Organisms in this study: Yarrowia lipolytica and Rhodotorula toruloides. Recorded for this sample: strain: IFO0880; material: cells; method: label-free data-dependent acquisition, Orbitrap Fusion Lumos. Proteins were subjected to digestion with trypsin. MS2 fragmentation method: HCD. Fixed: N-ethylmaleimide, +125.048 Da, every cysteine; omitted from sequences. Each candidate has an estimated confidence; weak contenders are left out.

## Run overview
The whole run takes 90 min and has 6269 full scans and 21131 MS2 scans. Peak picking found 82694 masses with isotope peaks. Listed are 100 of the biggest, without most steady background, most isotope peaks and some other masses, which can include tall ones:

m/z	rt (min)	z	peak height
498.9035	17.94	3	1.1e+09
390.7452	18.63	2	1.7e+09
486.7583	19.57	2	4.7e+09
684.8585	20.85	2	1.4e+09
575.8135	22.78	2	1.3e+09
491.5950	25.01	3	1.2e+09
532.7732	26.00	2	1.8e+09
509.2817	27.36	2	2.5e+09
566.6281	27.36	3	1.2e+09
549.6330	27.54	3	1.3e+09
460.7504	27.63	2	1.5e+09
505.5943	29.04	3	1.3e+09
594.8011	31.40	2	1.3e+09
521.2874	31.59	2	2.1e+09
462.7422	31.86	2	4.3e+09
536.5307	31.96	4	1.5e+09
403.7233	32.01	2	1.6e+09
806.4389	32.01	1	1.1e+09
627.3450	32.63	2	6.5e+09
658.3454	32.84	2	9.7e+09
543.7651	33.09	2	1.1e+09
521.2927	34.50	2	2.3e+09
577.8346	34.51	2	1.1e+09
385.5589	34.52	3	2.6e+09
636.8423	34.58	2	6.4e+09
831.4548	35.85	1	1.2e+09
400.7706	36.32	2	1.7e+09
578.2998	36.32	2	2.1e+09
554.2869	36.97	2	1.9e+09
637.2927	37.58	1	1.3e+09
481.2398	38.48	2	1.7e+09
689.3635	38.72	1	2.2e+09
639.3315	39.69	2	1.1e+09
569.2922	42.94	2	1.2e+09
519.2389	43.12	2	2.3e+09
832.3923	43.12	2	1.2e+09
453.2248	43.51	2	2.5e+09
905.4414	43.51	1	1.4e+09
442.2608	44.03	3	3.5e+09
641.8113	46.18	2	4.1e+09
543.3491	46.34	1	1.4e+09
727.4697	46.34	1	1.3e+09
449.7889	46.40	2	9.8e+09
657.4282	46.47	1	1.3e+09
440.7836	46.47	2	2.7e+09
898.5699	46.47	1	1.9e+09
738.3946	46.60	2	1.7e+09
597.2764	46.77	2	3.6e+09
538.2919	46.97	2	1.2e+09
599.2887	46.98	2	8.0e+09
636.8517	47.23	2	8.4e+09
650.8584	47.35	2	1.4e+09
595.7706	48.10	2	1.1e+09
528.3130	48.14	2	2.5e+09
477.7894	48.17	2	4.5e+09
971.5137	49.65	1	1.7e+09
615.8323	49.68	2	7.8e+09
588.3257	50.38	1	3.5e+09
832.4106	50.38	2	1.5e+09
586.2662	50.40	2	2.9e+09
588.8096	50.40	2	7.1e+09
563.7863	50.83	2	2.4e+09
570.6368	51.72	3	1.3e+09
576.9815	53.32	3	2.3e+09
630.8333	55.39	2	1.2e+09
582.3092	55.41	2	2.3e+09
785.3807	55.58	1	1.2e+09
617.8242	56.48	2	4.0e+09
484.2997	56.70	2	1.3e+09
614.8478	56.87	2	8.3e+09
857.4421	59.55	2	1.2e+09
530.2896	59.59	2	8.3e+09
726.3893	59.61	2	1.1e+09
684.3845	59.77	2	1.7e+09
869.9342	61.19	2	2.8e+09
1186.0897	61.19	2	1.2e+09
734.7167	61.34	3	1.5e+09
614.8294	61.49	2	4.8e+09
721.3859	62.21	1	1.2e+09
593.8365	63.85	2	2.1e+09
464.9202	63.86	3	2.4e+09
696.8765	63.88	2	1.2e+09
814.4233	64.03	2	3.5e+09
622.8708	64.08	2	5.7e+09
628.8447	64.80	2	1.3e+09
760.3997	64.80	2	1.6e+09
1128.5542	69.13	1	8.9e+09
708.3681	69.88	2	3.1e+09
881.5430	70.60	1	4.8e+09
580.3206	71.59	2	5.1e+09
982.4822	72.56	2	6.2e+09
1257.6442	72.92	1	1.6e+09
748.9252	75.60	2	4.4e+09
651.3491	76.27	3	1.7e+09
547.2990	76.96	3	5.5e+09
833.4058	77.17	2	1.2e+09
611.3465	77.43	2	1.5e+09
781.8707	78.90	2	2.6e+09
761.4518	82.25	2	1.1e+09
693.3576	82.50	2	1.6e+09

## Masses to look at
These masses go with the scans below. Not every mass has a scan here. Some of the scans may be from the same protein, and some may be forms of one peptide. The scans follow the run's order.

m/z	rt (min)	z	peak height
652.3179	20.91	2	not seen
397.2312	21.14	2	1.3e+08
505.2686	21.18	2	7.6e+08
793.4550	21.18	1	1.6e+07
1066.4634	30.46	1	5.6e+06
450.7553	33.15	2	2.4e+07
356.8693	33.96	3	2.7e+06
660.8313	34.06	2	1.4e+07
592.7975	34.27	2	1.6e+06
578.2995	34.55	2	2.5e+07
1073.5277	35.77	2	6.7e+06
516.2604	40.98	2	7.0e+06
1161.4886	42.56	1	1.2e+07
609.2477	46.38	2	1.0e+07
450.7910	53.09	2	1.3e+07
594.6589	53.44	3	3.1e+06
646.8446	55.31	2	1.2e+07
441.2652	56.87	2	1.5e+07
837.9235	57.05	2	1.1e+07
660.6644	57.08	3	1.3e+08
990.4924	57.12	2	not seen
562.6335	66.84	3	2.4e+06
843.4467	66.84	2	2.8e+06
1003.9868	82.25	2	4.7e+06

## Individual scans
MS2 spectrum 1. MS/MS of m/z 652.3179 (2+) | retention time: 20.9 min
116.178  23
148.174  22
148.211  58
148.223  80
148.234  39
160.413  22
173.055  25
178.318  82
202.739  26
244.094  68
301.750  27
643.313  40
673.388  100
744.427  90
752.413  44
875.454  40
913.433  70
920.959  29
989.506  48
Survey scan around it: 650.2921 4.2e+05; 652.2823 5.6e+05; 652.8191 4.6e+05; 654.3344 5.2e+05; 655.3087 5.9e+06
Peptide: DGAANMAPVDKSK
ID confidence: 0.99
Peak annotations:
116.178  23 = ?
148.174  22 = ?
148.211  58 = ?
148.223  80 = ?
148.234  39 = ?
160.413  22 = ?
173.055  25 = b2
178.318  82 = ?
202.739  26 = ?
244.094  68 = b3
301.750  27 = ?
643.313  40 = parent-H2O^2+
673.388  100 = y6
744.427  90 = y7
752.413  44 = ?
875.454  40 = y8
913.433  70 = ?
920.959  29 = ?
989.506  48 = y9

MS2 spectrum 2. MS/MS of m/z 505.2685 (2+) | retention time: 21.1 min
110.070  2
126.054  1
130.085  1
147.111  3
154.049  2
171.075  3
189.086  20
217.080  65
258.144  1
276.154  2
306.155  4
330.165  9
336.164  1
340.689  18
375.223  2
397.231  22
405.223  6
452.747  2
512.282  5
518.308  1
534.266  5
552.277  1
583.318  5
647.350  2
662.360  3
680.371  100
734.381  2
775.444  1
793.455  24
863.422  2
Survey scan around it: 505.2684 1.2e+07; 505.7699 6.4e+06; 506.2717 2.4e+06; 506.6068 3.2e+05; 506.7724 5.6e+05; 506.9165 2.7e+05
Peptide: SELPAHVEK
ID confidence: 0.99
Peak annotations:
110.070  2 = imm. H
126.054  1 = ?
130.085  1 = y1-NH3
147.111  3 = y1
154.049  2 = ?
171.075  3 = ?
189.086  20 = a2
217.080  65 = b2
258.144  1 = y2-H2O
276.154  2 = y2
306.155  4 = int. PAH
330.165  9 = b3
336.164  1 = ?
340.689  18 = y6^2+
375.223  2 = y3
397.231  22 = y7^2+
405.223  6 = int. PAHV
452.747  2 = y8-H2O^2+
512.282  5 = y4
518.308  1 = ?
534.266  5 = int. PAHVE
552.277  1 = ?
583.318  5 = y5
647.350  2 = ?
662.360  3 = y6-H2O
680.371  100 = y6
734.381  2 = b7
775.444  1 = y7-H2O
793.455  24 = y7
863.422  2 = b8

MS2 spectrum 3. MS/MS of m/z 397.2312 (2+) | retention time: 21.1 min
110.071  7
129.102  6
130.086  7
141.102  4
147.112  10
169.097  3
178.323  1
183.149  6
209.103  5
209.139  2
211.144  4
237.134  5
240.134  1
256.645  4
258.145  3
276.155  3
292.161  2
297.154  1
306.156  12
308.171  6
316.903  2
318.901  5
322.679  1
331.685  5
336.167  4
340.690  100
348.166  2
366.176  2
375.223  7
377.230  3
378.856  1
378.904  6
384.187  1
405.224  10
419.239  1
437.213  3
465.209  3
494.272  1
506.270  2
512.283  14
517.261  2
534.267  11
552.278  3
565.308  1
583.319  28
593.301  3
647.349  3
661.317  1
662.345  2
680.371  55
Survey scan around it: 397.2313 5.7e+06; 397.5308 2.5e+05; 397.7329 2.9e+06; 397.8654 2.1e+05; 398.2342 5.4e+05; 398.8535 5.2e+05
Compared with scan 2, this peptide measures about 216.07 Da lighter. The two peak together, so the shorter may have broken off the longer in the ion source. The peaks in common include scan 2's y1, y2, y3, y4, y5, y6 and y6^2+. Moved by the same mass: that scan's b8 to 647.349 (b6 here).
Peptide: LPAHVEK
ID confidence: 0.99
Peak annotations:
110.071  7 = imm. H
129.102  6 = y1-H2O
130.086  7 = y1-NH3
141.102  4 = int. PA-CO
147.112  10 = y1
169.097  3 = int. PA
178.323  1 = ?
183.149  6 = a2
209.103  5 = int. AH
209.139  2 = int. HV-CO
211.144  4 = b2
237.134  5 = int. HV
240.134  1 = ?
256.645  4 = y4^2+
258.145  3 = y2-H2O
276.155  3 = y2
292.161  2 = y5^2+
297.154  1 = ?
306.156  12 = int. PAH
308.171  6 = int. AHV
316.903  2 = ?
318.901  5 = ?
322.679  1 = ?
331.685  5 = y6-H2O^2+
336.167  4 = ?
340.690  100 = y6^2+
348.166  2 = int. HVE-H2O
366.176  2 = int. HVE
375.223  7 = y3
377.230  3 = ?
378.856  1 = ?
378.904  6 = ?
384.187  1 = ?
405.224  10 = int. PAHV
419.239  1 = b4
437.213  3 = int. AHVE
465.209  3 = ?
494.272  1 = y4-H2O
506.270  2 = ?
512.283  14 = y4
517.261  2 = ?
534.267  11 = int. PAHVE
552.278  3 = ?
565.308  1 = y5-H2O
583.319  28 = y5
593.301  3 = ?
647.349  3 = b6
661.317  1 = ?
662.345  2 = ?
680.371  55 = y6

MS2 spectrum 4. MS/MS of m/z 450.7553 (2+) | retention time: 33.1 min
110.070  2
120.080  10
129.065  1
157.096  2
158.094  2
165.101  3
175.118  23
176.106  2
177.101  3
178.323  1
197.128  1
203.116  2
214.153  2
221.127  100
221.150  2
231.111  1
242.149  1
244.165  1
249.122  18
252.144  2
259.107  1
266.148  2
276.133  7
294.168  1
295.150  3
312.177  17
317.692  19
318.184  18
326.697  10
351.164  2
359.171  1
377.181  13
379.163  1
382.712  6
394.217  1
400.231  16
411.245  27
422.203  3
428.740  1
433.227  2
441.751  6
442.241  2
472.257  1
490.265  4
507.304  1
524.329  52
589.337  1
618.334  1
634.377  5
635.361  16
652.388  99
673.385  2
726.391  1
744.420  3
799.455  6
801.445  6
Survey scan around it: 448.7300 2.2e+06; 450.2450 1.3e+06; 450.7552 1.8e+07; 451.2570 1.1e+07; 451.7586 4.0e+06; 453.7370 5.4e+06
Peptide: TFQLVHR
ID confidence: 0.99
Peak annotations:
110.070  2 = imm. H
120.080  10 = imm. F
129.065  1 = ?
157.096  2 = ?
158.094  2 = y1-NH3
165.101  3 = ?
175.118  23 = y1
176.106  2 = ?
177.101  3 = ?
178.323  1 = ?
197.128  1 = ?
203.116  2 = ?
214.153  2 = int. QL-CO
221.127  100 = a2
221.150  2 = ?
231.111  1 = b2-H2O
242.149  1 = int. QL
244.165  1 = ?
249.122  18 = b2
252.144  2 = ?
259.107  1 = ?
266.148  2 = ?
276.133  7 = int. FQ
294.168  1 = y2-H2O
295.150  3 = y2-NH3
312.177  17 = y2
317.692  19 = ?
318.184  18 = y5-NH3^2+
326.697  10 = y5^2+
351.164  2 = ?
359.171  1 = b3-H2O
377.181  13 = b3
379.163  1 = ?
382.712  6 = ?
394.217  1 = y3-NH3
400.231  16 = y6^2+
411.245  27 = y3
422.203  3 = ?
428.740  1 = ?
433.227  2 = ?
441.751  6 = parent-H2O^2+
442.241  2 = parent-NH3^2+
472.257  1 = b4-H2O
490.265  4 = b4
507.304  1 = y4-NH3
524.329  52 = y4
589.337  1 = b5
618.334  1 = ?
634.377  5 = ?
635.361  16 = y5-NH3
652.388  99 = y5
673.385  2 = ?
726.391  1 = b6
744.420  3 = ?
799.455  6 = y6
801.445  6 = ?

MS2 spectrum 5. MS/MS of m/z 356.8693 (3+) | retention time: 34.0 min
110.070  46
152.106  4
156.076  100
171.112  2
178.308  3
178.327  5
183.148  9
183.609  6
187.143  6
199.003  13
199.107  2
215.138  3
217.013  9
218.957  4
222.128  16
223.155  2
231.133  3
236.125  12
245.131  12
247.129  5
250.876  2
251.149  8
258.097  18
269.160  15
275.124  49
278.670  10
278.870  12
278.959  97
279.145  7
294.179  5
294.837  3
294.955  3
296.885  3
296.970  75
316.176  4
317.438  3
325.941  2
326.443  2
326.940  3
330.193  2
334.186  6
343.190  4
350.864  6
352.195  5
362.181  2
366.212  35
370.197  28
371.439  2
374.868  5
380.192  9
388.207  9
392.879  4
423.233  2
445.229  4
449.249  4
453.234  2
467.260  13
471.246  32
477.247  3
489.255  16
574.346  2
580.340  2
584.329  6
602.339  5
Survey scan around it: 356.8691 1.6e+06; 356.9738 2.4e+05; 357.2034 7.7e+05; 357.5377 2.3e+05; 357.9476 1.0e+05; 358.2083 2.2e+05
Peptide: HHLTLTPIH
ID confidence: 0.99
Peak annotations:
110.070  46 = imm. H
152.106  4 = ?
156.076  100 = y1
171.112  2 = int. TP-CO
178.308  3 = ?
178.327  5 = ?
183.148  9 = ?
183.609  6 = y3^2+
187.143  6 = int. LT-CO
199.003  13 = ?
199.107  2 = int. TP
215.138  3 = int. LT
217.013  9 = ?
218.957  4 = ?
222.128  16 = ?
223.155  2 = ?
231.133  3 = ?
236.125  12 = b4-H2O^2+
245.131  12 = b4^2+
247.129  5 = a2
250.876  2 = ?
251.149  8 = y2-H2O
258.097  18 = ?
269.160  15 = y2
275.124  49 = b2
278.670  10 = ?
278.870  12 = ?
278.959  97 = ?
279.145  7 = ?
294.179  5 = ?
294.837  3 = ?
294.955  3 = ?
296.885  3 = ?
296.970  75 = ?
316.176  4 = ?
317.438  3 = ?
325.941  2 = ?
326.443  2 = ?
326.940  3 = ?
330.193  2 = ?
334.186  6 = ?
343.190  4 = b6-H2O^2+
350.864  6 = parent-H2O^3+
352.195  5 = b6^2+
362.181  2 = ?
366.212  35 = y3
370.197  28 = b3-H2O
371.439  2 = ?
374.868  5 = ?
380.192  9 = ?
388.207  9 = b3
392.879  4 = ?
423.233  2 = ?
445.229  4 = ?
449.249  4 = y4-H2O
453.234  2 = ?
467.260  13 = y4
471.246  32 = b4-H2O
477.247  3 = ?
489.255  16 = b4
574.346  2 = a5
580.340  2 = y5
584.329  6 = b5-H2O
602.339  5 = b5

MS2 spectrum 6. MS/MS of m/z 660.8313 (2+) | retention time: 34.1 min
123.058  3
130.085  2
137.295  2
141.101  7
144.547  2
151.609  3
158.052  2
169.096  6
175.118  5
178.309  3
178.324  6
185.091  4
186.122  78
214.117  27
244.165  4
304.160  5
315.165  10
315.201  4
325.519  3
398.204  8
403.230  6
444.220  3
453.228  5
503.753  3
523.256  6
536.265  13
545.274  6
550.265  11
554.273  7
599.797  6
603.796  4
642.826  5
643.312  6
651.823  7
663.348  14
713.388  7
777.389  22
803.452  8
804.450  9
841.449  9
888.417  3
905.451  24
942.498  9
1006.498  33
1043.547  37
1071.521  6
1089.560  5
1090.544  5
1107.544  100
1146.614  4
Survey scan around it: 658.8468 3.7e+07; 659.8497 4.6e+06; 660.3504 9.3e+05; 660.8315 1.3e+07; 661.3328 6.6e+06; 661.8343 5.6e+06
Peptide: NVTTQNLM(+15.99)VER
ID confidence: 0.99
Peak annotations:
123.058  3 = ?
130.085  2 = ?
137.295  2 = ?
141.101  7 = ?
144.547  2 = ?
151.609  3 = ?
158.052  2 = ?
169.096  6 = ?
175.118  5 = y1
178.309  3 = ?
178.324  6 = ?
185.091  4 = ?
186.122  78 = a2
214.117  27 = b2
244.165  4 = ?
304.160  5 = y2
315.165  10 = b3
315.201  4 = ?
325.519  3 = ?
398.204  8 = b4-H2O
403.230  6 = y3
444.220  3 = y7-H2O^2+
453.228  5 = y7^2+
503.753  3 = y8^2+
523.256  6 = ?
536.265  13 = ?
545.274  6 = y9-H2O^2+
550.265  11 = y4
554.273  7 = y9^2+
599.797  6 = ?
603.796  4 = ?
642.826  5 = ?
643.312  6 = ?
651.823  7 = parent-H2O^2+
663.348  14 = y5
713.388  7 = y6-CH4SO
777.389  22 = y6
803.452  8 = ?
804.450  9 = ?
841.449  9 = y7-CH4SO
888.417  3 = y7-NH3
905.451  24 = y7
942.498  9 = y8-CH4SO
1006.498  33 = y8
1043.547  37 = y9-CH4SO
1071.521  6 = ?
1089.560  5 = ?
1090.544  5 = ?
1107.544  100 = y9
1146.614  4 = ?

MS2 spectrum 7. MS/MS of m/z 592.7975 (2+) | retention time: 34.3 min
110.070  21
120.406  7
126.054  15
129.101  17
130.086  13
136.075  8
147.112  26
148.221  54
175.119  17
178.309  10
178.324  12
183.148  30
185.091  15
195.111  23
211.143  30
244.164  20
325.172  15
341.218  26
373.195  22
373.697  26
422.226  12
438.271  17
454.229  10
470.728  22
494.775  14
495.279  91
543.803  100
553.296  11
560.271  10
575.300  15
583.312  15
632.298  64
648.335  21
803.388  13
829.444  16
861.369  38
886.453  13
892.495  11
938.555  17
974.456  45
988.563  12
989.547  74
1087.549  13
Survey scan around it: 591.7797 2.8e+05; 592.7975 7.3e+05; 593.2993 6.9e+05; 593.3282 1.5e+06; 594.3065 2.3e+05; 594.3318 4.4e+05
Peptide: PLINDPSASDR
ID confidence: 0.99
Peak annotations:
110.070  21 = ?
120.406  7 = ?
126.054  15 = ?
129.101  17 = ?
130.086  13 = ?
136.075  8 = ?
147.112  26 = ?
148.221  54 = ?
175.119  17 = y1
178.309  10 = ?
178.324  12 = ?
183.148  30 = a2
185.091  15 = ?
195.111  23 = ?
211.143  30 = b2
244.164  20 = ?
325.172  15 = ?
341.218  26 = int. LIN
373.195  22 = ?
373.697  26 = ?
422.226  12 = ?
438.271  17 = b4
454.229  10 = ?
470.728  22 = ?
494.775  14 = ?
495.279  91 = ?
543.803  100 = ?
553.296  11 = b5
560.271  10 = ?
575.300  15 = ?
583.312  15 = ?
632.298  64 = y6
648.335  21 = ?
803.388  13 = ?
829.444  16 = ?
861.369  38 = y8
886.453  13 = ?
892.495  11 = ?
938.555  17 = ?
974.456  45 = y9
988.563  12 = ?
989.547  74 = ?
1087.549  13 = y10

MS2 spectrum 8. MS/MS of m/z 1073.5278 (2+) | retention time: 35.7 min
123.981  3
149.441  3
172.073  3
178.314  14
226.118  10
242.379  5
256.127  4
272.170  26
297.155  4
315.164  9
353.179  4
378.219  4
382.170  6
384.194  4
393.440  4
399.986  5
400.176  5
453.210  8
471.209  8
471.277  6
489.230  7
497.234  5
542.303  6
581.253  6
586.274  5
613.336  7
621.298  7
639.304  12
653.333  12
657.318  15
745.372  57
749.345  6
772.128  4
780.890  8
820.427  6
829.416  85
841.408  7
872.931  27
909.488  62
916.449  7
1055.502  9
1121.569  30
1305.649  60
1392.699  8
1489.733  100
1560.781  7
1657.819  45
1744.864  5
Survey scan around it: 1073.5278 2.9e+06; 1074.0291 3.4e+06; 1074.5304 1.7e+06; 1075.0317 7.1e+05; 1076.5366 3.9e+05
Peptide: ATAASSPAPSPSPDPAQAAAQPR
ID confidence: 0.99
Peak annotations:
123.981  3 = ?
149.441  3 = ?
172.073  3 = ?
178.314  14 = ?
226.118  10 = b3-H2O
242.379  5 = ?
256.127  4 = int. SPA
272.170  26 = y2
297.155  4 = b4-H2O
315.164  9 = b4
353.179  4 = int. SPAP
378.219  4 = ?
382.170  6 = ?
384.194  4 = ?
393.440  4 = ?
399.986  5 = ?
400.176  5 = ?
453.210  8 = ?
471.209  8 = ?
471.277  6 = ?
489.230  7 = b6
497.234  5 = ?
542.303  6 = y5
581.253  6 = int. PSPSPD
586.274  5 = b7
613.336  7 = y6
621.298  7 = ?
639.304  12 = b8-H2O
653.333  12 = y13^2+
657.318  15 = b8
745.372  57 = y15^2+
749.345  6 = ?
772.128  4 = ?
780.890  8 = y16^2+
820.427  6 = ?
829.416  85 = y17^2+
841.408  7 = b10
872.931  27 = y18^2+
909.488  62 = y9
916.449  7 = y19^2+
1055.502  9 = ?
1121.569  30 = y11
1305.649  60 = y13
1392.699  8 = y14
1489.733  100 = y15
1560.781  7 = y16
1657.819  45 = y17
1744.864  5 = y18

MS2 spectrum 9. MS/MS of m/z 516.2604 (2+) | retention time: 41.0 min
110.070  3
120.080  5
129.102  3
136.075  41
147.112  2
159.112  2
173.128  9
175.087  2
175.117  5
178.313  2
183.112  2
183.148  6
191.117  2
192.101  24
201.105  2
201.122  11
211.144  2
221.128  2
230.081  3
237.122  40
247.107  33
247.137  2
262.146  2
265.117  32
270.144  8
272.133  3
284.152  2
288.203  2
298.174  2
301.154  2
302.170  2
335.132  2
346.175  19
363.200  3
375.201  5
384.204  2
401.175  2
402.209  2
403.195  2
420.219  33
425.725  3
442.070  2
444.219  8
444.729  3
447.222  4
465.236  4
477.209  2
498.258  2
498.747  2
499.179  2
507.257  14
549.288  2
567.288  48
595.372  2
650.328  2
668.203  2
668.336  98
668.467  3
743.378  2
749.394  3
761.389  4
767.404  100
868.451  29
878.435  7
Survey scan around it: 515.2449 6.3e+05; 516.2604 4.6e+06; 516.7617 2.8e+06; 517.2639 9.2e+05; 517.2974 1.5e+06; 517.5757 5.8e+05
Peptide: YTVTFGTSR
ID confidence: 0.99
Peak annotations:
110.070  3 = ?
120.080  5 = imm. F
129.102  3 = ?
136.075  41 = imm. Y
147.112  2 = ?
159.112  2 = ?
173.128  9 = int. TV-CO
175.087  2 = ?
175.117  5 = y1
178.313  2 = ?
183.112  2 = int. TV-H2O
183.148  6 = ?
191.117  2 = ?
192.101  24 = ?
201.105  2 = ?
201.122  11 = int. TV
211.144  2 = ?
221.128  2 = ?
230.081  3 = ?
237.122  40 = a2
247.107  33 = b2-H2O
247.137  2 = ?
262.146  2 = y2
265.117  32 = b2
270.144  8 = ?
272.133  3 = ?
284.152  2 = y5^2+
288.203  2 = ?
298.174  2 = ?
301.154  2 = ?
302.170  2 = int. TVT
335.132  2 = ?
346.175  19 = b3-H2O
363.200  3 = y3
375.201  5 = y7-H2O^2+
384.204  2 = y7^2+
401.175  2 = ?
402.209  2 = y4-H2O
403.195  2 = y4-NH3
420.219  33 = y4
425.725  3 = y8-H2O^2+
442.070  2 = ?
444.219  8 = ?
444.729  3 = ?
447.222  4 = b4-H2O
465.236  4 = b4
477.209  2 = ?
498.258  2 = ?
498.747  2 = ?
499.179  2 = ?
507.257  14 = parent-H2O^2+
549.288  2 = ?
567.288  48 = y5
595.372  2 = ?
650.328  2 = y6-H2O
668.203  2 = ?
668.336  98 = y6
668.467  3 = ?
743.378  2 = ?
749.394  3 = y7-H2O
761.389  4 = ?
767.404  100 = y7
868.451  29 = y8
878.435  7 = ?

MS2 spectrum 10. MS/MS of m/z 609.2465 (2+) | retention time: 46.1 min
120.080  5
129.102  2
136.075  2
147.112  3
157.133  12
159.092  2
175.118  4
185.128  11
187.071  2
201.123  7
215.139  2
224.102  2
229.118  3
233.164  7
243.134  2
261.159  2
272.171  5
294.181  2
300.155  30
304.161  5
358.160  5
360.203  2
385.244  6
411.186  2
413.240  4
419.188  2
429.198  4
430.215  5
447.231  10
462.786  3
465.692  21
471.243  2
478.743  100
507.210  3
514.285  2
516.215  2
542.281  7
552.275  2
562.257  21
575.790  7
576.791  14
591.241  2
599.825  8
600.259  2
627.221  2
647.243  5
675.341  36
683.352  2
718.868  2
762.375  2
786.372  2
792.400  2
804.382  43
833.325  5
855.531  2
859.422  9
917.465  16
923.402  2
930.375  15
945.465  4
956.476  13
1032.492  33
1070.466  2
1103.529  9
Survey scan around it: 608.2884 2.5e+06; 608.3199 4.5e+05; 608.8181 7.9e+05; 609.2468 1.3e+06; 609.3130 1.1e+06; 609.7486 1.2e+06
Peptide: EGTPWCDER
ID confidence: 0.90
Peak annotations:
120.080  5 = ?
129.102  2 = ?
136.075  2 = ?
147.112  3 = ?
157.133  12 = ?
159.092  2 = imm. W
175.118  4 = y1
185.128  11 = ?
187.071  2 = b2
201.123  7 = ?
215.139  2 = ?
224.102  2 = ?
229.118  3 = ?
233.164  7 = ?
243.134  2 = ?
261.159  2 = ?
272.171  5 = ?
294.181  2 = ?
300.155  30 = ?
304.161  5 = y2
358.160  5 = ?
360.203  2 = ?
385.244  6 = ?
411.186  2 = ?
413.240  4 = ?
419.188  2 = y3
429.198  4 = ?
430.215  5 = ?
447.231  10 = ?
462.786  3 = ?
465.692  21 = y6^2+
471.243  2 = ?
478.743  100 = ?
507.210  3 = y7-H2O^2+
514.285  2 = ?
516.215  2 = y7^2+
542.281  7 = ?
552.275  2 = ?
562.257  21 = ?
575.790  7 = ?
576.791  14 = ?
591.241  2 = ?
599.825  8 = ?
600.259  2 = ?
627.221  2 = ?
647.243  5 = y4
675.341  36 = ?
683.352  2 = ?
718.868  2 = ?
762.375  2 = ?
786.372  2 = ?
792.400  2 = ?
804.382  43 = ?
833.325  5 = y5
855.531  2 = ?
859.422  9 = ?
917.465  16 = ?
923.402  2 = ?
930.375  15 = y6
945.465  4 = ?
956.476  13 = ?
1032.492  33 = ?
1070.466  2 = ?
1103.529  9 = ?

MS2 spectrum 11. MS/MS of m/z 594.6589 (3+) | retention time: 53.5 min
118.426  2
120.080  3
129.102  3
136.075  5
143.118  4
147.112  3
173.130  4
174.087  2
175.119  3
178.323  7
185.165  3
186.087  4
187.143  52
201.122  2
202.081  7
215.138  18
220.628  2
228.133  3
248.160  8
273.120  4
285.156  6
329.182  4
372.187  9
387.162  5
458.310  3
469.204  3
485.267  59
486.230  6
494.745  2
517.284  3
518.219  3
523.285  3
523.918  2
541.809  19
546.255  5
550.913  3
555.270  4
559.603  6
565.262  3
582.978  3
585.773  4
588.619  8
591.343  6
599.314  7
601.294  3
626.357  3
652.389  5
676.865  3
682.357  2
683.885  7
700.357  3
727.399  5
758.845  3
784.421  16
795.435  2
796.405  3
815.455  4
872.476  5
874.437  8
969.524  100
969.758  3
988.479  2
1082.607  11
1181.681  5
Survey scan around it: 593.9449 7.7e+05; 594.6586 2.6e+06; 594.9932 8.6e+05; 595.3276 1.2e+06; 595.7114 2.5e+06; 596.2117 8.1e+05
Peptide: TLNSGQVIPGYGHAVLR
ID confidence: 0.99
Peak annotations:
118.426  2 = ?
120.080  3 = ?
129.102  3 = ?
136.075  5 = imm. Y
143.118  4 = ?
147.112  3 = ?
173.130  4 = ?
174.087  2 = int. NS-CO
175.119  3 = y1
178.323  7 = ?
185.165  3 = ?
186.087  4 = int. GQ
187.143  52 = a2
201.122  2 = ?
202.081  7 = int. NS
215.138  18 = b2
220.628  2 = ?
228.133  3 = int. LN
248.160  8 = ?
273.120  4 = int. SGQ
285.156  6 = int. GQV
329.182  4 = b3
372.187  9 = int. LNSG
387.162  5 = int. NSGQ
458.310  3 = y4
469.204  3 = ?
485.267  59 = y9^2+
486.230  6 = ?
494.745  2 = ?
517.284  3 = ?
518.219  3 = ?
523.285  3 = y15^3+
523.918  2 = ?
541.809  19 = y10^2+
546.255  5 = ?
550.913  3 = ?
555.270  4 = ?
559.603  6 = ?
565.262  3 = ?
582.978  3 = ?
585.773  4 = ?
588.619  8 = ?
591.343  6 = y11^2+
599.314  7 = ?
601.294  3 = b6
626.357  3 = ?
652.389  5 = y6
676.865  3 = ?
682.357  2 = b7-H2O
683.885  7 = y13^2+
700.357  3 = b7
727.399  5 = y14^2+
758.845  3 = ?
784.421  16 = y15^2+
795.435  2 = b8-H2O
796.405  3 = ?
815.455  4 = y7
872.476  5 = y8
874.437  8 = ?
969.524  100 = y9
969.758  3 = ?
988.479  2 = ?
1082.607  11 = y10
1181.681  5 = y11

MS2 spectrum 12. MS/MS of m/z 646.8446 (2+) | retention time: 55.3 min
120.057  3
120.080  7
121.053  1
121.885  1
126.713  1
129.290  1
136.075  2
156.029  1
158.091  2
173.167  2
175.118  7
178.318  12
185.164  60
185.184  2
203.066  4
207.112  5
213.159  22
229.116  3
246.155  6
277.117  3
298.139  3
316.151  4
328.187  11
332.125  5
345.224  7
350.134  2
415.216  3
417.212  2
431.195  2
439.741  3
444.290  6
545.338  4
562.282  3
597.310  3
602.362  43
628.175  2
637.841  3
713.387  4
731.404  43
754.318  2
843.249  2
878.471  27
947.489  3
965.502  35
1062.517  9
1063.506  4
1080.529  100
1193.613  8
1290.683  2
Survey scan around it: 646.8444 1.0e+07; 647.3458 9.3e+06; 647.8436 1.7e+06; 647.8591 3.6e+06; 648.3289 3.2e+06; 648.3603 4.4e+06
Peptide: VLDSFEGTVVAR
ID confidence: 0.99
Peak annotations:
120.057  3 = ?
120.080  7 = imm. F
121.053  1 = ?
121.885  1 = ?
126.713  1 = ?
129.290  1 = ?
136.075  2 = ?
156.029  1 = ?
158.091  2 = y1-NH3
173.167  2 = ?
175.118  7 = y1
178.318  12 = ?
185.164  60 = a2
185.184  2 = ?
203.066  4 = int. DS
207.112  5 = ?
213.159  22 = b2
229.116  3 = int. LD
246.155  6 = y2
277.117  3 = int. FE
298.139  3 = int. LDS-H2O
316.151  4 = int. LDS
328.187  11 = b3
332.125  5 = int. DSF-H2O
345.224  7 = y3
350.134  2 = int. DSF
415.216  3 = b4
417.212  2 = ?
431.195  2 = ?
439.741  3 = y8^2+
444.290  6 = y4
545.338  4 = y5
562.282  3 = b5
597.310  3 = y11^2+
602.362  43 = y6
628.175  2 = ?
637.841  3 = parent-H2O^2+
713.387  4 = y7-H2O
731.404  43 = y7
754.318  2 = ?
843.249  2 = ?
878.471  27 = y8
947.489  3 = y9-H2O
965.502  35 = y9
1062.517  9 = y10-H2O
1063.506  4 = y10-NH3
1080.529  100 = y10
1193.613  8 = y11
1290.683  2 = ?

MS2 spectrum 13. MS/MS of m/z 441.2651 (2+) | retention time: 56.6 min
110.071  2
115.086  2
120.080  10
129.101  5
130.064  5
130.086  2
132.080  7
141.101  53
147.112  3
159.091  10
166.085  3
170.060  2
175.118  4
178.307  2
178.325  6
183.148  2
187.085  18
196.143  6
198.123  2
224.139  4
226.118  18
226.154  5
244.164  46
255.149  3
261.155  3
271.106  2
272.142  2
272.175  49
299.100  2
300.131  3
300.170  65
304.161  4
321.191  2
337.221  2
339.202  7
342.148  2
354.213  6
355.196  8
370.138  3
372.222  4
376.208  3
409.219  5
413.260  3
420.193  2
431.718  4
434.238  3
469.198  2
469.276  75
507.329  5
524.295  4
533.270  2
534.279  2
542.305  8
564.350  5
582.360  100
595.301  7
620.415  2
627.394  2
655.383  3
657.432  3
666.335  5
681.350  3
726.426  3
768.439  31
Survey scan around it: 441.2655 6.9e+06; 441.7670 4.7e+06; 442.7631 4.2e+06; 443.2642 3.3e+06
Peptide: LWLPQPK
ID confidence: 0.99
Peak annotations:
110.071  2 = ?
115.086  2 = ?
120.080  10 = ?
129.101  5 = y1-H2O
130.064  5 = ?
130.086  2 = y1-NH3
132.080  7 = ?
141.101  53 = ?
147.112  3 = y1
159.091  10 = imm. W
166.085  3 = ?
170.060  2 = ?
175.118  4 = ?
178.307  2 = ?
178.325  6 = ?
183.148  2 = ?
187.085  18 = ?
196.143  6 = ?
198.123  2 = int. PQ-CO
224.139  4 = ?
226.118  18 = int. PQ
226.154  5 = y2-H2O
244.164  46 = y2
255.149  3 = ?
261.155  3 = ?
271.106  2 = ?
272.142  2 = ?
272.175  49 = a2
299.100  2 = ?
300.131  3 = ?
300.170  65 = b2
304.161  4 = ?
321.191  2 = ?
337.221  2 = ?
339.202  7 = int. LPQ
342.148  2 = ?
354.213  6 = y3-H2O
355.196  8 = y3-NH3
370.138  3 = ?
372.222  4 = y3
376.208  3 = y6-NH3^2+
409.219  5 = ?
413.260  3 = ?
420.193  2 = ?
431.718  4 = ?
434.238  3 = ?
469.198  2 = ?
469.276  75 = y4
507.329  5 = ?
524.295  4 = ?
533.270  2 = ?
534.279  2 = ?
542.305  8 = ?
564.350  5 = ?
582.360  100 = y5
595.301  7 = ?
620.415  2 = ?
627.394  2 = ?
655.383  3 = ?
657.432  3 = ?
666.335  5 = ?
681.350  3 = ?
726.426  3 = ?
768.439  31 = y6

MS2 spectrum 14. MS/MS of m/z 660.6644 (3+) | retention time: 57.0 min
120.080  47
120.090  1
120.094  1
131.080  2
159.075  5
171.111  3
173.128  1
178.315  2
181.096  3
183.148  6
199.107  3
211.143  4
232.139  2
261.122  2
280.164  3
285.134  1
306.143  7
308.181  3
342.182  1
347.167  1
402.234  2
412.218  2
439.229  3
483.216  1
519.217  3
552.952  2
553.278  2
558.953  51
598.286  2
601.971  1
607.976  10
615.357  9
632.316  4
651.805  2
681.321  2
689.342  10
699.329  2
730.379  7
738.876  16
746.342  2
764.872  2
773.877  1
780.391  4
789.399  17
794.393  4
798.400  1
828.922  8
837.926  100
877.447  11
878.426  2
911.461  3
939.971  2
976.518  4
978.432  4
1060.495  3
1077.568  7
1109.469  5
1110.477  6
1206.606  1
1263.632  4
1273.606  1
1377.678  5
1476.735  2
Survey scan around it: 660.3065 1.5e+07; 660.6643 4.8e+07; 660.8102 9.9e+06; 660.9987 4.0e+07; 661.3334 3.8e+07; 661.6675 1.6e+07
Peptide: TGFPTVNGETVFDGRPSAK
ID confidence: 0.99
Peak annotations:
120.080  47 = imm. F
120.090  1 = ?
120.094  1 = ?
131.080  2 = a2
159.075  5 = b2
171.111  3 = int. PT-CO
173.128  1 = ?
178.315  2 = ?
181.096  3 = int. PT-H2O
183.148  6 = ?
199.107  3 = int. PT
211.143  4 = ?
232.139  2 = ?
261.122  2 = ?
280.164  3 = ?
285.134  1 = ?
306.143  7 = b3
308.181  3 = y6^2+
342.182  1 = ?
347.167  1 = ?
402.234  2 = y4
412.218  2 = int. PTVN
439.229  3 = y8^2+
483.216  1 = ?
519.217  3 = ?
552.952  2 = ?
553.278  2 = ?
558.953  51 = y16^3+
598.286  2 = int. PTVNGE
601.971  1 = ?
607.976  10 = y17^3+
615.357  9 = y6
632.316  4 = y12^2+
651.805  2 = ?
681.321  2 = ?
689.342  10 = y13^2+
699.329  2 = ?
730.379  7 = y7
738.876  16 = y14^2+
746.342  2 = ?
764.872  2 = ?
773.877  1 = ?
780.391  4 = y15-H2O^2+
789.399  17 = y15^2+
794.393  4 = ?
798.400  1 = ?
828.922  8 = y16-H2O^2+
837.926  100 = y16^2+
877.447  11 = y8
878.426  2 = ?
911.461  3 = y17^2+
939.971  2 = y18^2+
976.518  4 = y9
978.432  4 = ?
1060.495  3 = ?
1077.568  7 = y10
1109.469  5 = ?
1110.477  6 = ?
1206.606  1 = y11
1263.632  4 = y12
1273.606  1 = ?
1377.678  5 = y13
1476.735  2 = y14

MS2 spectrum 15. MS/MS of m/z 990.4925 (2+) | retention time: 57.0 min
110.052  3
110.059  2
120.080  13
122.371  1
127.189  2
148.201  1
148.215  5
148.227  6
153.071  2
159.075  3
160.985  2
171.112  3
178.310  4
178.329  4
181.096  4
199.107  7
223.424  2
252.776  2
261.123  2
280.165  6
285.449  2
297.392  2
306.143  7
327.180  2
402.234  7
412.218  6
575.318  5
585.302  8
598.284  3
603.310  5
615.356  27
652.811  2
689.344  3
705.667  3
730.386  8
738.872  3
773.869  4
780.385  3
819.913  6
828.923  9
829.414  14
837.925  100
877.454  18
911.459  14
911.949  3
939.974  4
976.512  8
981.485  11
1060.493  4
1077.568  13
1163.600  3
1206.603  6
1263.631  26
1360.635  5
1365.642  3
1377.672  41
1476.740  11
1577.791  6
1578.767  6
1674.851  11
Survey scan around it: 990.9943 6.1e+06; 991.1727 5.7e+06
Same neutral mass as scan 14, at another charge and at about the same time. The peaks in common include scan 14's y12, y13, y13^2+, y14, y14^2+, y16^2+, y17^2+ and y18^2+.
Peptide: TGFPTVNGETVFDGRPSAK
ID confidence: 0.99
Peak annotations:
110.052  3 = ?
110.059  2 = ?
120.080  13 = imm. F
122.371  1 = ?
127.189  2 = ?
148.201  1 = ?
148.215  5 = ?
148.227  6 = ?
153.071  2 = ?
159.075  3 = b2
160.985  2 = ?
171.112  3 = int. PT-CO
178.310  4 = ?
178.329  4 = ?
181.096  4 = int. PT-H2O
199.107  7 = int. PT
223.424  2 = ?
252.776  2 = ?
261.123  2 = ?
280.165  6 = ?
285.449  2 = ?
297.392  2 = ?
306.143  7 = b3
327.180  2 = ?
402.234  7 = y4
412.218  6 = int. PTVN
575.318  5 = a6
585.302  8 = b6-H2O
598.284  3 = int. PTVNGE
603.310  5 = b6
615.356  27 = y6
652.811  2 = ?
689.344  3 = y13^2+
705.667  3 = ?
730.386  8 = y7
738.872  3 = y14^2+
773.869  4 = ?
780.385  3 = y15-H2O^2+
819.913  6 = ?
828.923  9 = y16-H2O^2+
829.414  14 = b16-H2O^2+
837.925  100 = y16^2+
877.454  18 = y8
911.459  14 = y17^2+
911.949  3 = ?
939.974  4 = y18^2+
976.512  8 = y9
981.485  11 = parent-H2O^2+
1060.493  4 = ?
1077.568  13 = y10
1163.600  3 = ?
1206.603  6 = y11
1263.631  26 = y12
1360.635  5 = y13-NH3
1365.642  3 = b13
1377.672  41 = y13
1476.740  11 = y14
1577.791  6 = y15
1578.767  6 = b15
1674.851  11 = y16

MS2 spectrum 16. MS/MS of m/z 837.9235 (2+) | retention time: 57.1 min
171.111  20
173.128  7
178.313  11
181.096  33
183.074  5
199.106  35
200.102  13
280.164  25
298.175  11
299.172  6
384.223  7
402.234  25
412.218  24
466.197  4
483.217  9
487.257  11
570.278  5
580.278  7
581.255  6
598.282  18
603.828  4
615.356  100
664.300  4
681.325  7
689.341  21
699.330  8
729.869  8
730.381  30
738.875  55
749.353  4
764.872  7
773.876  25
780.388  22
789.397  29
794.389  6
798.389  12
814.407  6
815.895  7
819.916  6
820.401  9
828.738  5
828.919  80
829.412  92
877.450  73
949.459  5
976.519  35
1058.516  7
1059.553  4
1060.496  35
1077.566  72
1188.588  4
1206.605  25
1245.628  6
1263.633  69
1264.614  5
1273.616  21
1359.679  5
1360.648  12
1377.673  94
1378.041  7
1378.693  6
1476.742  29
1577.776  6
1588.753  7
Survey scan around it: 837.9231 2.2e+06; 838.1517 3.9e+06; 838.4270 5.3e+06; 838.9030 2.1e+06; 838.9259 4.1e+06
Against scan 15, the neutral mass is about 305.14 Da lighter. Shared peaks include that scan's y10, y11, y12, y13, y13^2+, y14, y14^2+ and y15. Moved by the same mass: scan 15's b6 to 298.175 (b3 here), b13 to 1060.496 (b10 here), b15 to 1273.616 (b12 here).
Peptide: PTVNGETVFDGRPSAK
ID confidence: 0.99
Peak annotations:
171.111  20 = a2
173.128  7 = ?
178.313  11 = ?
181.096  33 = b2-H2O
183.074  5 = ?
199.106  35 = b2
200.102  13 = ?
280.164  25 = b3-H2O
298.175  11 = b3
299.172  6 = ?
384.223  7 = y4-H2O
402.234  25 = y4
412.218  24 = b4
466.197  4 = ?
483.217  9 = ?
487.257  11 = ?
570.278  5 = ?
580.278  7 = ?
581.255  6 = b6-NH3
598.282  18 = b6
603.828  4 = ?
615.356  100 = y6
664.300  4 = ?
681.325  7 = b7-H2O
689.341  21 = y13^2+
699.330  8 = b7
729.869  8 = y14-H2O^2+
730.381  30 = y7
738.875  55 = y14^2+
749.353  4 = ?
764.872  7 = b15^2+
773.876  25 = ?
780.388  22 = b8-H2O
789.397  29 = y15^2+
794.389  6 = ?
798.389  12 = b8
814.407  6 = ?
815.895  7 = ?
819.916  6 = ?
820.401  9 = ?
828.738  5 = ?
828.919  80 = parent-H2O^2+
829.412  92 = parent-NH3^2+
877.450  73 = y8
949.459  5 = ?
976.519  35 = y9
1058.516  7 = ?
1059.553  4 = y10-H2O
1060.496  35 = b10
1077.566  72 = y10
1188.588  4 = y11-H2O
1206.605  25 = y11
1245.628  6 = y12-H2O
1263.633  69 = y12
1264.614  5 = ?
1273.616  21 = b12
1359.679  5 = ?
1360.648  12 = y13-NH3
1377.673  94 = y13
1378.041  7 = ?
1378.693  6 = ?
1476.742  29 = y14
1577.776  6 = y15
1588.753  7 = ?

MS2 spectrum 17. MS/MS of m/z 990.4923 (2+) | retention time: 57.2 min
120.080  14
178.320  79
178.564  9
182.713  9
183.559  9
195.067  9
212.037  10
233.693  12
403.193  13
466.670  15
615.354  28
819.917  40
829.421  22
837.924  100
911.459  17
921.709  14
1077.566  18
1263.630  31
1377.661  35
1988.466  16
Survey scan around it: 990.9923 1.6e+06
Same precursor as scan 15 and at about the same time. The peaks in common include that scan's y6, y10, y12, y13, y16^2+ and y17^2+.
Peptide: TGFPTVNGETVFDGRPSAK
ID confidence: 0.90
Peak annotations:
120.080  14 = imm. F
178.320  79 = ?
178.564  9 = ?
182.713  9 = ?
183.559  9 = ?
195.067  9 = ?
212.037  10 = ?
233.693  12 = ?
403.193  13 = b4
466.670  15 = ?
615.354  28 = y6
819.917  40 = ?
829.421  22 = ?
837.924  100 = y16^2+
911.459  17 = y17^2+
921.709  14 = ?
1077.566  18 = y10
1263.630  31 = y12
1377.661  35 = y13
1988.466  16 = ?

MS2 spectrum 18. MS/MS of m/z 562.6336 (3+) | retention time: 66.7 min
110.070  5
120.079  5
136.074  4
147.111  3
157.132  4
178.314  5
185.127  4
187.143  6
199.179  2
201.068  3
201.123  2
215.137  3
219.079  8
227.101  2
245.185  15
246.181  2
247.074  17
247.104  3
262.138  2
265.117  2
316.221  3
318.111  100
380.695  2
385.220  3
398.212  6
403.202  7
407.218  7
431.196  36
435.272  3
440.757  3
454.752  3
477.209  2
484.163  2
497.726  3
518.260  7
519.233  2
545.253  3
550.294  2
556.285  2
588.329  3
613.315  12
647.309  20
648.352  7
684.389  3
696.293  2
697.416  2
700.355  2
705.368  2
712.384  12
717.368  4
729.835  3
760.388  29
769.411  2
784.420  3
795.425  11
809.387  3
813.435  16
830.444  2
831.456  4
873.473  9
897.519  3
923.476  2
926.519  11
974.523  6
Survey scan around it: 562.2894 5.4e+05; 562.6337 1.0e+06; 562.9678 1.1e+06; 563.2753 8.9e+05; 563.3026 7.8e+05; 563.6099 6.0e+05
Peptide: DRLPMVTIIEDQQK
ID confidence: 0.99
Peak annotations:
110.070  5 = ?
120.079  5 = ?
136.074  4 = ?
147.111  3 = y1
157.132  4 = ?
178.314  5 = ?
185.127  4 = ?
187.143  6 = ?
199.179  2 = ?
201.068  3 = ?
201.123  2 = ?
215.137  3 = ?
219.079  8 = ?
227.101  2 = ?
245.185  15 = ?
246.181  2 = ?
247.074  17 = ?
247.104  3 = ?
262.138  2 = ?
265.117  2 = ?
316.221  3 = ?
318.111  100 = ?
380.695  2 = y6^2+
385.220  3 = b3
398.212  6 = b7-H2O^2+
403.202  7 = ?
407.218  7 = b7^2+
431.196  36 = ?
435.272  3 = ?
440.757  3 = ?
454.752  3 = b8-H2O^2+
477.209  2 = ?
484.163  2 = ?
497.726  3 = ?
518.260  7 = y4
519.233  2 = ?
545.253  3 = ?
550.294  2 = ?
556.285  2 = ?
588.329  3 = ?
613.315  12 = b5
647.309  20 = y5
648.352  7 = ?
684.389  3 = a6
696.293  2 = ?
697.416  2 = ?
700.355  2 = ?
705.368  2 = ?
712.384  12 = b6
717.368  4 = ?
729.835  3 = ?
760.388  29 = y6
769.411  2 = ?
784.420  3 = ?
795.425  11 = b7-H2O
809.387  3 = ?
813.435  16 = b7
830.444  2 = ?
831.456  4 = ?
873.473  9 = y7
897.519  3 = ?
923.476  2 = ?
926.519  11 = b8
974.523  6 = y8

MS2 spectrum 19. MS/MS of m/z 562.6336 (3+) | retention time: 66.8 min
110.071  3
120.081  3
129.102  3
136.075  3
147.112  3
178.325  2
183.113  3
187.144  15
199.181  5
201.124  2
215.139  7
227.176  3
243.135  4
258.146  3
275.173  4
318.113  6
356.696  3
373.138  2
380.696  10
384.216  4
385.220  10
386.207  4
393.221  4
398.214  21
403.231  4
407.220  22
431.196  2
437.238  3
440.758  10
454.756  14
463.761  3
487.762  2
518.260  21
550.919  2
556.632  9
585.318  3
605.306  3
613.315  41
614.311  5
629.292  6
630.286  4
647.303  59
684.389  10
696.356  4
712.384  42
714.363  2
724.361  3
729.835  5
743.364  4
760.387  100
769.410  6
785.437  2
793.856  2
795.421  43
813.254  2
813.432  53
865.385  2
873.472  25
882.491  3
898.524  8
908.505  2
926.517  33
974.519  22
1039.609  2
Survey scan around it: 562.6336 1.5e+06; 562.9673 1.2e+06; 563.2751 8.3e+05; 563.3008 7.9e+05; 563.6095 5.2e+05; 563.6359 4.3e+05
The same precursor as scan 18 and at about the same time. Recurring here: scan 18's b8, y1, y4, y5, y6, y6^2+, y7 and y8.
Peptide: DRLPMVTIIEDQQK
ID confidence: 0.99
Peak annotations:
110.071  3 = ?
120.081  3 = ?
129.102  3 = y1-H2O
136.075  3 = ?
147.112  3 = y1
178.325  2 = ?
183.113  3 = int. VT-H2O
187.144  15 = int. TI-CO
199.181  5 = int. II-CO
201.124  2 = int. VT
215.139  7 = int. TI
227.176  3 = int. II
243.135  4 = int. IE
258.146  3 = y2-NH3
275.173  4 = y2
318.113  6 = ?
356.696  3 = b6^2+
373.138  2 = int. EDQ
380.696  10 = y6^2+
384.216  4 = ?
385.220  10 = b3
386.207  4 = y3-NH3
393.221  4 = ?
398.214  21 = b7-H2O^2+
403.231  4 = y3
407.220  22 = b7^2+
431.196  2 = ?
437.238  3 = y7^2+
440.758  10 = ?
454.756  14 = b8-H2O^2+
463.761  3 = b8^2+
487.762  2 = y8^2+
518.260  21 = y4
550.919  2 = ?
556.632  9 = parent-H2O^3+
585.318  3 = a5
605.306  3 = ?
613.315  41 = b5
614.311  5 = ?
629.292  6 = y5-H2O
630.286  4 = ?
647.303  59 = y5
684.389  10 = a6
696.356  4 = ?
712.384  42 = b6
714.363  2 = ?
724.361  3 = ?
729.835  5 = ?
743.364  4 = y6-NH3
760.387  100 = y6
769.410  6 = ?
785.437  2 = a7
793.856  2 = ?
795.421  43 = b7-H2O
813.254  2 = ?
813.432  53 = b7
865.385  2 = ?
873.472  25 = y7
882.491  3 = ?
898.524  8 = a8
908.505  2 = b8-H2O
926.517  33 = b8
974.519  22 = y8
1039.609  2 = b9

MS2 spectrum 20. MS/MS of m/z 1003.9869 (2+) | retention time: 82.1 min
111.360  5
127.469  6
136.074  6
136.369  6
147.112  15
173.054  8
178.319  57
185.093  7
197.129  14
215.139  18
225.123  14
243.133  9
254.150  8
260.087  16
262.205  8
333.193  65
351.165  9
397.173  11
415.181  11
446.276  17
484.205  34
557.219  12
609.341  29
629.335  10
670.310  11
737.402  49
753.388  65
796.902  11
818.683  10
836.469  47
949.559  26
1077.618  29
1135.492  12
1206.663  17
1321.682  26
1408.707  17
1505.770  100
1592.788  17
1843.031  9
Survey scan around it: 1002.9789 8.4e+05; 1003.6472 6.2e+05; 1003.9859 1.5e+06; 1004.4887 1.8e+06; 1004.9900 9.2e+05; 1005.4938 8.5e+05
Peptide: ELGDSPSDEQIVQYIWK
ID confidence: 0.99
Peak annotations:
111.360  5 = ?
127.469  6 = ?
136.074  6 = imm. Y
136.369  6 = ?
147.112  15 = y1
173.054  8 = int. GD
178.319  57 = ?
185.093  7 = int. SP
197.129  14 = ?
215.139  18 = a2
225.123  14 = b2-H2O
243.133  9 = b2
254.150  8 = ?
260.087  16 = int. GDS
262.205  8 = ?
333.193  65 = y2
351.165  9 = ?
397.173  11 = b4-H2O
415.181  11 = b4
446.276  17 = y3
484.205  34 = b5-H2O
557.219  12 = int. PSDEQ
609.341  29 = y4
629.335  10 = ?
670.310  11 = int. PSDEQI
737.402  49 = y5
753.388  65 = y12^2+
796.902  11 = y13^2+
818.683  10 = ?
836.469  47 = y6
949.559  26 = y7
1077.618  29 = y8
1135.492  12 = ?
1206.663  17 = y9
1321.682  26 = y10
1408.707  17 = y11
1505.770  100 = y12
1592.788  17 = y13
1843.031  9 = ?

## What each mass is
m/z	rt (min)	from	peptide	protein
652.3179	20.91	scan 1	DGAANMAPVDKSK	Citrate synthase (A0A0K3CN89)
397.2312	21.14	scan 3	LPAHVEK	Citrate synthase (A0A0K3CN89)
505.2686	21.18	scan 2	SELPAHVEK	Citrate synthase (A0A0K3CN89)
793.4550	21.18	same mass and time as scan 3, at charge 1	LPAHVEK	Citrate synthase (A0A0K3CN89)
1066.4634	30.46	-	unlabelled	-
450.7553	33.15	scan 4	TFQLVHR	Cytoplasmic protein (A0A0K3CBQ8)
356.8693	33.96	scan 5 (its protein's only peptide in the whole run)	HHLTLTPIH	BY PROTMAP: gi|472587467|gb|EMS24963.1| 37S ribosomal protein mrp17 [Rhodosporidium toruloides NP11] gi|647398516|emb|CDR42532.1| RHTO0S07e00584g1_1 [Rhodosporidium toruloides] (A0A0K3CS46) (rests on one peptide)
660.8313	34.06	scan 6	NVTTQNLM(+15.99)VER	Large ribosomal subunit protein uL3m (A0A0K3CGX9)
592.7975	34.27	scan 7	PLINDPSASDR	Cytoplasmic protein (A0A0K3CBQ8)
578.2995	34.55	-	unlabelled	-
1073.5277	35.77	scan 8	ATAASSPAPSPSPDPAQAAAQPR	Large ribosomal subunit protein uL3m (A0A0K3CGX9)
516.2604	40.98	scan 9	YTVTFGTSR	Citrate synthase (A0A0K3CN89)
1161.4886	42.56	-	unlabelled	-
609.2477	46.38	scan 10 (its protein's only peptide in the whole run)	EGTPWCDER	Glycosyltransferase family 49 protein (A0A0K3CH86) (rests on one peptide)
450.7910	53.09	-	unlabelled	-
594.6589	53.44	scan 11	TLNSGQVIPGYGHAVLR	Citrate synthase (A0A0K3CN89)
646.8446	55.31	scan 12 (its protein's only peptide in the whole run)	VLDSFEGTVVAR	RHTO0S20e01376g1_1 (A0A061BFQ0) (rests on one peptide)
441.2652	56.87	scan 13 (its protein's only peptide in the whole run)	LWLPQPK	Complex I intermediate-associated protein 30 (CIA30)-domain containing protein (A0A0K3CNG1) (rests on one peptide)
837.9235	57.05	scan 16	PTVNGETVFDGRPSAK	Cytoplasmic protein (A0A0K3CBQ8)
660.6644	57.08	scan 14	TGFPTVNGETVFDGRPSAK	Cytoplasmic protein (A0A0K3CBQ8)
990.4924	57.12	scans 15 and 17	TGFPTVNGETVFDGRPSAK	Cytoplasmic protein (A0A0K3CBQ8)
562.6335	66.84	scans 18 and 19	DRLPMVTIIEDQQK	Cytoplasmic protein (A0A0K3CBQ8)
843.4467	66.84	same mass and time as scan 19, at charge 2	DRLPMVTIIEDQQK	Cytoplasmic protein (A0A0K3CBQ8)
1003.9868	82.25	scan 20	ELGDSPSDEQIVQYIWK	Citrate synthase (A0A0K3CN89)

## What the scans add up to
- Scans 1, 2, 3, 9, 11 and 20: 6 peptides of Citrate synthase (FGENESH: predicted gene_15.241, A0A0K3CN89). These scans cover residues 136-144, 214-226, 311-344 and 415-423 of its 457 residues.
- Scans 4, 7, 14, 15, 16, 17, 18 and 19: 5 peptides of Cytoplasmic protein (FGENESH: predicted gene_5.595, A0A0K3CBQ8). These scans cover residues 13-19, 24-34, 473-486 and 527-545 of its 643 residues.
- Scans 6 and 8: 2 peptides of Large ribosomal subunit protein uL3m (FGENESH: predicted gene_7.26, A0A0K3CGX9). These scans cover residues 27-49 and 230-240 of its 326 residues.